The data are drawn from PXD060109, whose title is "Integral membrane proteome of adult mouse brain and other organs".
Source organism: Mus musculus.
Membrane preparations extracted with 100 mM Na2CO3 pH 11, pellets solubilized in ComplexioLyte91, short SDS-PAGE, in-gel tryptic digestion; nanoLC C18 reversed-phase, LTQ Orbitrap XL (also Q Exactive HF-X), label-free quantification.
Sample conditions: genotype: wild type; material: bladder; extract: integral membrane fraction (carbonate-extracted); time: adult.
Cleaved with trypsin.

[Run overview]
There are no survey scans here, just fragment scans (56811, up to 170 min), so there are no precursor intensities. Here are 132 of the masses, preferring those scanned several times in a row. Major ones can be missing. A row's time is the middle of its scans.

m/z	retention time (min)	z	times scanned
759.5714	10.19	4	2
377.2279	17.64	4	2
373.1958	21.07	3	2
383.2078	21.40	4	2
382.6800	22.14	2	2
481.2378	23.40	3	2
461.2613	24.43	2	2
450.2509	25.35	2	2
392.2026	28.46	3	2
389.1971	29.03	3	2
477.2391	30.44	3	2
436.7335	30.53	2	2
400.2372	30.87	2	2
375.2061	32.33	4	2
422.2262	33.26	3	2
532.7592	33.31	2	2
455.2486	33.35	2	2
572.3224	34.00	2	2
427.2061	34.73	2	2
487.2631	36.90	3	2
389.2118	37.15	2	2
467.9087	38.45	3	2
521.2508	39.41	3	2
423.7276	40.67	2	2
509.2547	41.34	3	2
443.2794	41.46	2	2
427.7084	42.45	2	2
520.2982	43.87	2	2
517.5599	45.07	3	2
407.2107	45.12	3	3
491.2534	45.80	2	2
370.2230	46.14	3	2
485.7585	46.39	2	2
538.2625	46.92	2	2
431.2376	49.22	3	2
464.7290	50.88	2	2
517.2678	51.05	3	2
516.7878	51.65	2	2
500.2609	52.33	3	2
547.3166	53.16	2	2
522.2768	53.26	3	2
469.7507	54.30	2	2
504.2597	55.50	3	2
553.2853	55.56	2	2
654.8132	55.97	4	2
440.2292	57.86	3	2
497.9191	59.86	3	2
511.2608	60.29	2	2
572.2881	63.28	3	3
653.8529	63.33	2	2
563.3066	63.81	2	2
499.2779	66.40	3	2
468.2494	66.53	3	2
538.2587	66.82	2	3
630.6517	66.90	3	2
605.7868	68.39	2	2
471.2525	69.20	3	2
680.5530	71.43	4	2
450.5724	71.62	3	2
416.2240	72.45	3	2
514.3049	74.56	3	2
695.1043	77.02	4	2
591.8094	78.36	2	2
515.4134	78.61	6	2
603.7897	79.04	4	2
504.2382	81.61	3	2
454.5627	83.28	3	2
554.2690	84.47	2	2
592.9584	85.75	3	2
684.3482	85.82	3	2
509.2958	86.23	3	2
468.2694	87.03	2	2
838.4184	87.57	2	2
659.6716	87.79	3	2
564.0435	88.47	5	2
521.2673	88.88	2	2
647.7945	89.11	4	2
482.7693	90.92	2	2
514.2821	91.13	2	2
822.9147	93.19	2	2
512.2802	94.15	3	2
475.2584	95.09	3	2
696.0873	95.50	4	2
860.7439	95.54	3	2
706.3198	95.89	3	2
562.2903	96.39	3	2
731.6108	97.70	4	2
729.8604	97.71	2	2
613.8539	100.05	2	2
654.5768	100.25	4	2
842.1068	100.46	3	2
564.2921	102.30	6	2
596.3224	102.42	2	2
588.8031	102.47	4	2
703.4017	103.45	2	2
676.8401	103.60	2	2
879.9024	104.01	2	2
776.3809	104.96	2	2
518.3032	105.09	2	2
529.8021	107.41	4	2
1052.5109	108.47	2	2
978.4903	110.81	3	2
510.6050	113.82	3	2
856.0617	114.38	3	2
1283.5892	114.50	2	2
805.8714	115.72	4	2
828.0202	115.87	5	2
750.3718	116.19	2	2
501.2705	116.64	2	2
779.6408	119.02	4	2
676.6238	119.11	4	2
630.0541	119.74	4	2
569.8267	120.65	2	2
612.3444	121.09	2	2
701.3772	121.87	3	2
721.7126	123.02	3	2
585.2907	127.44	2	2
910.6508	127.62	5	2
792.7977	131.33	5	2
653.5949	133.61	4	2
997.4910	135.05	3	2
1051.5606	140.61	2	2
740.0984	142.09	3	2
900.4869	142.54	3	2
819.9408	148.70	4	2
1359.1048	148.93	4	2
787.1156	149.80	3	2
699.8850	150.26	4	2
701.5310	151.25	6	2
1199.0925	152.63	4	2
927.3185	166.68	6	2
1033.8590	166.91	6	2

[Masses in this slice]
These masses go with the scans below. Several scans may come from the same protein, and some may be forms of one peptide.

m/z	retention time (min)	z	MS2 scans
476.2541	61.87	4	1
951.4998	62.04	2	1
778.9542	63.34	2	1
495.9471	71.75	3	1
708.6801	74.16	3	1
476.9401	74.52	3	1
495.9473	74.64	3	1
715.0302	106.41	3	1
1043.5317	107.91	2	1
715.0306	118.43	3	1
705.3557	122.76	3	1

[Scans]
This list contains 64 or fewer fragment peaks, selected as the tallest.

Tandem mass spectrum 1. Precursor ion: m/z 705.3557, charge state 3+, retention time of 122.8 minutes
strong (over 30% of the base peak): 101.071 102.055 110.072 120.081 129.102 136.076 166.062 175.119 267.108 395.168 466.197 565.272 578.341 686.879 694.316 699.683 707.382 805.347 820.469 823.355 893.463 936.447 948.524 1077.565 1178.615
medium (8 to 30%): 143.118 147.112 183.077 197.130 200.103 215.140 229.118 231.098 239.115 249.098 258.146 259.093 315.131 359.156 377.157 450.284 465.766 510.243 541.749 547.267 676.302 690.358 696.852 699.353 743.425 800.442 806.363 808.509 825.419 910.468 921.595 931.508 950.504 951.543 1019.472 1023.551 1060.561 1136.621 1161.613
Candidates:
#1 [Formyl]-HTQAVEELTEQLEQFKR | fairly high
Assignments: y1 +R (175.119), y3 +FK (450.284), y4 +Q (578.341), y5 +E (707.382), y6 +L (820.469), y7 +Q (948.524), y8 +E (1077.565), y9 +T (1178.615), b1 +[Formyl]-H (166.062), b2 +T (267.108), b3 +Q (395.168), b4 +A (466.197), b5 +V (565.272), b6 +E (694.316), b7 +E (823.355), b8 +L (936.447), y5-NH3 (690.358), y7-NH3 (931.508), y7-H2O²⁺ (465.766), b2-H2O (249.098), b3-H2O (377.157), b5-H2O (547.267), b6-H2O (676.302), b7-H2O (805.347), b9-H2O (1019.472), b9-H2O²⁺ (510.243), a2 (239.115), precursor-H2O³⁺ (699.353), precursor-NH3³⁺ (699.683), internal LT-H2O (197.130), internal QA (200.103), internal LT (215.140), internal VE (229.118), internal TE (231.098), internal EE (259.093), internal TEQ (359.156), Q immonium (101.071), E immonium (102.055), H immonium (110.072), F immonium (120.081)

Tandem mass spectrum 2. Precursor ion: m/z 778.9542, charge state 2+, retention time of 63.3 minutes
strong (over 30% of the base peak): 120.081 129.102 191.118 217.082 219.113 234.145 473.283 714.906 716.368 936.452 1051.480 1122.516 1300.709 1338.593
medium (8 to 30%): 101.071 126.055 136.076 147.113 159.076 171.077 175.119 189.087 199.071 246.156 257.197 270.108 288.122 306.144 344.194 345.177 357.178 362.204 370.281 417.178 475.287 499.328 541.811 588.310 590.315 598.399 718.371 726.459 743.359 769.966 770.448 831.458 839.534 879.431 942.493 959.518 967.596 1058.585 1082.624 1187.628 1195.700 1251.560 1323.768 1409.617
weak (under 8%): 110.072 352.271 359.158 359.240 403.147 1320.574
Candidates:
#1 KKLEVQLQDLQSK | high
Assignments: y1 +K (147.113), y2 +S (234.145), y3 +Q (362.204), y4 +L (475.287), y5 +D (590.315), y6 +Q (718.371), y7 +L (831.458), y8 +Q (959.518), y9 +V (1058.585), y10 +E (1187.628), y11 +L (1300.709), y12²⁺ +K (714.906), b2 +KK (257.197), b3 +L (370.281), b4 +E (499.328), b5 +V (598.399), b6 +Q (726.459), b7 +L (839.534), b8 +Q (967.596), b9 +D (1082.624), b9²⁺ (541.811), b10 +L (1195.700), b11 +Q (1323.768), y1-H2O (129.102), y3-H2O (344.194), y3-NH3 (345.177), y8-NH3 (942.493), b3-H2O (352.271), precursor-NH3²⁺ (770.448), internal EVQ (357.178), Q immonium (101.071)

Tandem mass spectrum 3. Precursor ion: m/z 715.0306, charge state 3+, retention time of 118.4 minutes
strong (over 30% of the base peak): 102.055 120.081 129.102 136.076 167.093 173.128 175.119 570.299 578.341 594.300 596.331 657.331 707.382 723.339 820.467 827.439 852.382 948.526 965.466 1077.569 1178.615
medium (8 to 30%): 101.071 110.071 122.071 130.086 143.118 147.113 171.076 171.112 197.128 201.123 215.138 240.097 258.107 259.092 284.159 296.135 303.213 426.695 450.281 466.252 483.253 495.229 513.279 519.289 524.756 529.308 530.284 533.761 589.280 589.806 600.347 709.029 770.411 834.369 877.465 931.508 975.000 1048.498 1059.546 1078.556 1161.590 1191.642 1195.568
Relative to scan 1, this peptide measures about 29.02 Da heavier. The peaks in common include scan 1's y1, y3, y4, y5, y6, y7, y8 and y9. Shifted by that mass: scan 1's b2 to 296.135, b4 to 495.229, b5 to 594.300, b6 to 723.339, b7 to 852.382.
Candidates:
#1 H[Carbamidomethyl]TQAVEELTEQLEQFKR | fairly high
Assignments: y1 +R (175.119), y2 +K (303.213), y3 +F (450.281), y4 +Q (578.341), y5 +E (707.382), y6 +L (820.467), y7 +Q (948.526), y8 +E (1077.569), y9 +T (1178.615), y9²⁺ (589.806), y16²⁺ (975.000), b2 +H[Carbamidomethyl]T (296.135), b4 +QA (495.229), b5 +V (594.300), b6 +E (723.339), b7 +E (852.382), b7²⁺ (426.695), b8 +L (965.466), b9²⁺ +T (533.761), y7-NH3²⁺ (466.252), y8-H2O²⁺ (530.284), y9-NH3 (1161.590), b7-H2O (834.369), b9-H2O (1048.498), b9-H2O²⁺ (524.756), b10-H2O²⁺ (589.280), a1 (167.093), precursor-H2O³⁺ (709.029), internal AV-CO (143.118), internal AV (171.112), internal LT-H2O (197.128), internal LT (215.138), internal EQ-H2O (240.097), internal EQ (258.107), internal EE (259.092), Q immonium (101.071), E immonium (102.055), H immonium (110.071), F immonium (120.081)

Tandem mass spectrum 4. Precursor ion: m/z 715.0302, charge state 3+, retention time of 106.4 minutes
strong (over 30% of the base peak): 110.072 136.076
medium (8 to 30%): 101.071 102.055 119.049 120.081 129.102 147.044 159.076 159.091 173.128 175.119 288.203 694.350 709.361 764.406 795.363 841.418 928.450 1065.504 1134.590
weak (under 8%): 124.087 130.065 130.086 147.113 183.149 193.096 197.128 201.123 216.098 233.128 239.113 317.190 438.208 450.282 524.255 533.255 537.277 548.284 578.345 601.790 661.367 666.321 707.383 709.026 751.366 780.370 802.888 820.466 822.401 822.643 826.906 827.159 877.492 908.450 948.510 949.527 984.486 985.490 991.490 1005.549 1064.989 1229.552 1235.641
Same precursor as scan 3, but 12 min earlier. A modification may sit on another residue here, which would move the fragments between the two sites. The peaks in common include that scan's y1, y3 and y4.
Candidates:
#1 HTQAVEELTEQLE[Carbamidomethyl]QFKR | medium
Assignments: y1 +R (175.119), y3 +FK (450.282), y4 +Q (578.345), y5 +E[Carbamidomethyl] (764.406), y6 +L (877.492), y7 +Q (1005.549), y8 +E (1134.590), y9 +T (1235.641), b2 +HT (239.113), b4 +QA (438.208), b5 +V (537.277), b6 +E (666.321), b7 +E (795.363), b8 +L (908.450), b9-H2O (991.490), precursor-H2O³⁺ (709.026), precursor-NH3³⁺ (709.361), Q immonium (101.071), E immonium (102.055), H immonium (110.072), F immonium (120.081)

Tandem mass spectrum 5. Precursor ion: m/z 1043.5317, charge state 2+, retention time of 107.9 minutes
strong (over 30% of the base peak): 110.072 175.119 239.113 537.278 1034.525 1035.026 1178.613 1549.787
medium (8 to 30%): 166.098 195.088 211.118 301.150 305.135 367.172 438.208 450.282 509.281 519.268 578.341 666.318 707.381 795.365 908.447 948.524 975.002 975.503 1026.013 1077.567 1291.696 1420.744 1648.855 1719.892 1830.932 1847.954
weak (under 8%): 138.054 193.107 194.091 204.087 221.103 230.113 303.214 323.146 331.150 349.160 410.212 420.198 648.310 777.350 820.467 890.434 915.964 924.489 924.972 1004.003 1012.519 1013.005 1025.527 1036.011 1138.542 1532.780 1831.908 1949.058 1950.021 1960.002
Relative to scan 3, this peptide measures about 57.02 Da lighter. Recurring here: that scan's y3, y4, y5, y6, y7, y8, y9 and y16²⁺. Moved by the same mass: scan 3's b2 to 239.113, b4 to 438.208, b5 to 537.278, b6 to 666.318, b7 to 795.365.
Candidates:
#1 HTQAVEELTEQLEQFKR | high
Assignments: y1 +R (175.119), y2 +K (303.214), y3 +F (450.282), y4 +Q (578.341), y5 +E (707.381), y6 +L (820.467), y7 +Q (948.524), y8 +E (1077.567), y9 +T (1178.613), y10 +L (1291.696), y11 +E (1420.744), y12 +E (1549.787), y13 +V (1648.855), y14 +A (1719.892), y15 +Q (1847.954), y16²⁺ +T (975.002), b2 +HT (239.113), b3 +Q (367.172), b4 +A (438.208), b5 +V (537.278), b6 +E (666.318), b7 +E (795.365), b8 +L (908.447), b10 +TE (1138.542), y15-NH3 (1830.932), y15-NH3²⁺ (915.964), b2-H2O (221.103), b3-H2O (349.160), b4-H2O (420.198), b5-H2O (519.268), b6-H2O (648.310), b7-H2O (777.350), b8-H2O (890.434), a2 (211.118), a4 (410.212), a5 (509.281), precursor-H2O²⁺ (1034.525), precursor-NH3²⁺ (1035.026), internal TQ (230.113), internal TQA (301.150), H immonium (110.072), y16²⁺+i (975.503)

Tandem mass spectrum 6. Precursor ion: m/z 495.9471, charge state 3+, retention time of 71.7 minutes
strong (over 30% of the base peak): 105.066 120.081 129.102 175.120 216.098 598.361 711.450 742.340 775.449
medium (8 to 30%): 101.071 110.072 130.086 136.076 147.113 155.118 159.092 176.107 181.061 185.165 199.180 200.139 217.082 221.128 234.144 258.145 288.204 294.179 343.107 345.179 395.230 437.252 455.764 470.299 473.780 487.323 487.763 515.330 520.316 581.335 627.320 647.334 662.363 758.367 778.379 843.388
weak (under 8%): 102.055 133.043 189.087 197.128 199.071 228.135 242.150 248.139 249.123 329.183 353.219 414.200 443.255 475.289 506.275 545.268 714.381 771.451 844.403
Compared with scan 2, the neutral mass is about 71.07 Da lighter. Shared peaks include scan 2's y1, y2 and y4. Moved by the same mass, divided by the ion's charge: scan 2's b9²⁺ to 506.275 (b8²⁺ here).
Candidates:
#1 KLEVQLQD[Carbamidomethyl]LQSK | fairly high
Assignments: y1 +K (147.113), y2 +S (234.144), y4 +LQ (475.289), y5 +D[Carbamidomethyl] (647.334), b4 (470.299), b5 +Q (598.361), b6 +L (711.450), b8²⁺ +QD[Carbamidomethyl] (506.275), y1-H2O (129.102), y1-NH3 (130.086), y3-NH3 (345.179), y6-NH3 (758.367), b3-H2O (353.219), b5-NH3 (581.335), internal LQS (329.183), internal LQD[Carbamidomethyl] (414.200), Q immonium (101.071), E immonium (102.055)

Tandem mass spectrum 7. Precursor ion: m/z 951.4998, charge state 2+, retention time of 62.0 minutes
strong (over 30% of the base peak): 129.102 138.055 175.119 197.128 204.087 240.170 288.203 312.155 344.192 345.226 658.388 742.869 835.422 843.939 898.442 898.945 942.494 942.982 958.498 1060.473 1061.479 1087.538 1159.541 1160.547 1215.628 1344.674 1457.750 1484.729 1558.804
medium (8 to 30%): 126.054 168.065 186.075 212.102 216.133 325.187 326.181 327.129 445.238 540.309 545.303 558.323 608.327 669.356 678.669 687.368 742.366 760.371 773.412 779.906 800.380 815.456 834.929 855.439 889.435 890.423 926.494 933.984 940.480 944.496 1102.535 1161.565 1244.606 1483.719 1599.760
Candidates:
#1 SKQTLEKENADLAGELR | high
Assignments: y1 +R (175.119), y2 +L (288.203), y5 +AGE (545.303), y6 +L (658.388), y7 +D (773.412), y9 +NA (958.498), y10 +E (1087.538), y11 +K (1215.628), y11²⁺ (608.327), y12 +E (1344.674), y13 +L (1457.750), y14 +T (1558.804), y14²⁺ (779.906), y15²⁺ +Q (843.939), b2 +SK (216.133), b3 +Q (344.192), b4 +T (445.238), b5 +L (558.323), b6 +E (687.368), b7 +K (815.456), b8 +E (944.496), b11 +NAD (1244.606), y9-H2O (940.480), y15-H2O²⁺ (834.929), y15-NH3²⁺ (835.422), b3-H2O (326.181), b5-H2O (540.309), b6-H2O (669.356), b8-H2O (926.494), b16-H2O²⁺ (855.439), precursor-H2O²⁺ (942.494), precursor-NH3²⁺ (942.982)

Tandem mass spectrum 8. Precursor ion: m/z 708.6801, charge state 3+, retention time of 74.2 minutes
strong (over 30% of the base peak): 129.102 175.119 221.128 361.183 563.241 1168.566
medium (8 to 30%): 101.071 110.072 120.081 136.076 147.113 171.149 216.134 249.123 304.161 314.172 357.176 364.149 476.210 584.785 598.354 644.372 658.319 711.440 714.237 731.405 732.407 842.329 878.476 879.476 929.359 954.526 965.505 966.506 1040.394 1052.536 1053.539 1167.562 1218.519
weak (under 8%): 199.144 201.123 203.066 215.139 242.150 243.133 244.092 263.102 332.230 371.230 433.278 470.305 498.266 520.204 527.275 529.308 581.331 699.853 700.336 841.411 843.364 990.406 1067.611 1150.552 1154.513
Candidates:
#1 KLEVQLQDLQSKC[Trioxidation]SDGER | fairly high
Assignments: y1 +R (175.119), y2 +E (304.161), y3 +G (361.183), y4 +D (476.210), y5 +S (563.241), y6 +C[Trioxidation] (714.237), y7 +K (842.329), y8 +S (929.359), b3 +KLE (371.230), b5 +VQ (598.354), b6 +L (711.440), b8 +QD (954.526), b9 +L (1067.611), y9-NH3 (1040.394), y9-H2O²⁺ (520.204), b5-NH3 (581.331), internal EVQ (357.176), Q immonium (101.071)

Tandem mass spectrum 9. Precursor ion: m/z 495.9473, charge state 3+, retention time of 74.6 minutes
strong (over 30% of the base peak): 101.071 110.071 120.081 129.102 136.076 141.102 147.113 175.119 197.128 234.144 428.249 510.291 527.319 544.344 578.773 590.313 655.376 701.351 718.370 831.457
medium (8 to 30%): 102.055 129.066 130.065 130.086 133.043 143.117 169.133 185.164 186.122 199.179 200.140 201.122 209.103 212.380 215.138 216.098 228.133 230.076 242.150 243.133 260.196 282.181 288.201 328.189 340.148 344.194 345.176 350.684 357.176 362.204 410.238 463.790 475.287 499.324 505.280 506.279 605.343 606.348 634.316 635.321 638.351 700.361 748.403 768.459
The same precursor as scan 6, but 3 min later. A modification may sit on another residue here, which would move the fragments between the two sites. Recurring here: that scan's b8²⁺, y1, y2 and y4.
Candidates:
#1 [Carbamidomethyl]-KLEVQLQDLQSK | medium
#2 K[Carbamidomethyl]LEVQLQDLQSK | very low
The doubt is over which residue is modified.
Assignments (best match): y1 +K (147.113), y2 +S (234.144), y3 +Q (362.204), y4 +L (475.287), y5 +D (590.313), y6 +Q (718.370), y7 +L (831.457), b1 +[Carbamidomethyl]-K (186.122), b3 +LE (428.249), b4 +V (527.319), b5 +Q (655.376), b5²⁺ (328.189), b6 +L (768.459), b8²⁺ +QD (506.279), y1-H2O (129.102), y1-NH3 (130.086), y3-H2O (344.194), y3-NH3 (345.176), y6-H2O (700.361), y6-NH3 (701.351), y6-H2O²⁺ (350.684), b2-NH3 (282.181), b2-H2O²⁺ (141.102), b3-H2O (410.238), b4-NH3 (510.291), b5-NH3 (638.351), a4 (499.324), internal VQ-CO (200.140), internal LE-CO (215.138), internal QS (216.098), internal VQ (228.133), internal QL (242.150), internal LE (243.133), internal EVQ (357.176), Q immonium (101.071), E immonium (102.055)

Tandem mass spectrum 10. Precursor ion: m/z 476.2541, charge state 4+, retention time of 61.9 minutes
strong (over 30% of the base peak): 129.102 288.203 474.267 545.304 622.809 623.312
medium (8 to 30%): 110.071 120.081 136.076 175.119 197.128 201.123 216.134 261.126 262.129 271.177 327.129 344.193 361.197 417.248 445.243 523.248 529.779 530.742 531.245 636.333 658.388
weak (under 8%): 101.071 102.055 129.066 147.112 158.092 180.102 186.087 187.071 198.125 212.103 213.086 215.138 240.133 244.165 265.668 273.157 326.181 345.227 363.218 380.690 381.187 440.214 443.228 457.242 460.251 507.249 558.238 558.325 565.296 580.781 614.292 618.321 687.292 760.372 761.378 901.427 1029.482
Same neutral mass as scan 7, in a different charge state and at about the same time. The peaks in common include scan 7's b2, b3, b4, b5, y1, y2, y5 and y6.
Candidates:
#1 SKQTLEKENADLAGELR | high
Assignments: y1 +R (175.119), y2 +L (288.203), y3 +E (417.248), y4 +G (474.267), y5 +A (545.304), y5²⁺ (273.157), y6 +L (658.388), b2 +SK (216.134), b3 +Q (344.193), b4 +T (445.243), b5 +L (558.325), b9²⁺ (529.779), b10²⁺ +A (565.296), b11²⁺ +D (622.809), y1-NH3 (158.092), y2-NH3 (271.177), y4-NH3 (457.242), b2-H2O (198.125), b3-H2O (326.181), b11-NH3²⁺ (614.292), internal AG (129.066), internal NA (186.087), internal AD (187.071), internal TL-H2O (197.128), internal TL (215.138), internal KENA (443.228), Q immonium (101.071), E immonium (102.055), b11²⁺+i (623.312)

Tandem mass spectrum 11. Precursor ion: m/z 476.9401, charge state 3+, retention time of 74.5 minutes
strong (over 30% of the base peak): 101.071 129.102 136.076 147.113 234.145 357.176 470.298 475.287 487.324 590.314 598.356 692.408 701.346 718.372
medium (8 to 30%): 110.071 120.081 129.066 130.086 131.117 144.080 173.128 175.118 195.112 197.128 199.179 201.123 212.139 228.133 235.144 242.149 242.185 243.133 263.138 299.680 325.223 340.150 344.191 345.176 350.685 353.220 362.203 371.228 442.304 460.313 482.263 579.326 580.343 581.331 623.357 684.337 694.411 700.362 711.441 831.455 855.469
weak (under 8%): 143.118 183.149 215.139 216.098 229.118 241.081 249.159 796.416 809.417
Compared with scan 6, the neutral mass is about 57.02 Da lighter. The peaks in common include that scan's b4, b5, b6, y1, y2 and y4. Shifted by that mass: scan 6's y5 to 590.314.
Candidates:
#1 KLEVQLQDLQSK | high
Assignments: y1 +K (147.113), y2 +S (234.145), y3 +Q (362.203), y4 +L (475.287), y5 +D (590.314), y6 +Q (718.372), y7 +L (831.455), b2 +KL (242.185), b3 +E (371.228), b4 +V (470.298), b5 +Q (598.356), b5²⁺ (299.680), b6 +L (711.441), y1-H2O (129.102), y1-NH3 (130.086), y3-H2O (344.191), y3-NH3 (345.176), y6-H2O (700.362), y6-NH3 (701.346), y6-H2O²⁺ (350.685), b3-H2O (353.220), b5-H2O (580.343), b5-NH3 (581.331), b6-NH3 (694.411), a4 (442.304), internal EV-CO (201.123), internal LE-CO (215.139), internal QS (216.098), internal VQ (228.133), internal EV (229.118), internal QL (242.149), internal LE (243.133), internal EVQ (357.176), Q immonium (101.071)

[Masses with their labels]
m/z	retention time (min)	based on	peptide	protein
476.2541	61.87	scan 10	SKQTLEKENADLAGELR	Myh11
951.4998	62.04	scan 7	SKQTLEKENADLAGELR	Myh11
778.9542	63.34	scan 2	KKLEVQLQDLQSK	Myh11
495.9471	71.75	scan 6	KLEVQLQD[Carbamidomethyl]LQSK	Myh11
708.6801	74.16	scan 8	KLEVQLQDLQSKC[Trioxidation]SDGER	Myh11
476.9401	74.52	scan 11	KLEVQLQDLQSK	Myh11
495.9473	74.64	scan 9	[Carbamidomethyl]-KLEVQLQDLQSK (site uncertain)	Myh11
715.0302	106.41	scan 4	HTQAVEELTEQLE[Carbamidomethyl]QFKR (uncertain)	Myh11, if the peptide is right
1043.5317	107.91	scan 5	HTQAVEELTEQLEQFKR	Myh11
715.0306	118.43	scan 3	H[Carbamidomethyl]TQAVEELTEQLEQFKR	Myh11
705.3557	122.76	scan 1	[Formyl]-HTQAVEELTEQLEQFKR	Myh11

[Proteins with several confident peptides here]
- Scans 1, 2, 3, 5, 6, 7, 8, 9, 10 and 11: 5 peptides of Myosin-11 (Myh11, O08638). These scans cover residues 1201-1217, 1225-1241 and 1255-1273 of its 1972 residues. Scan 4 may belong here too.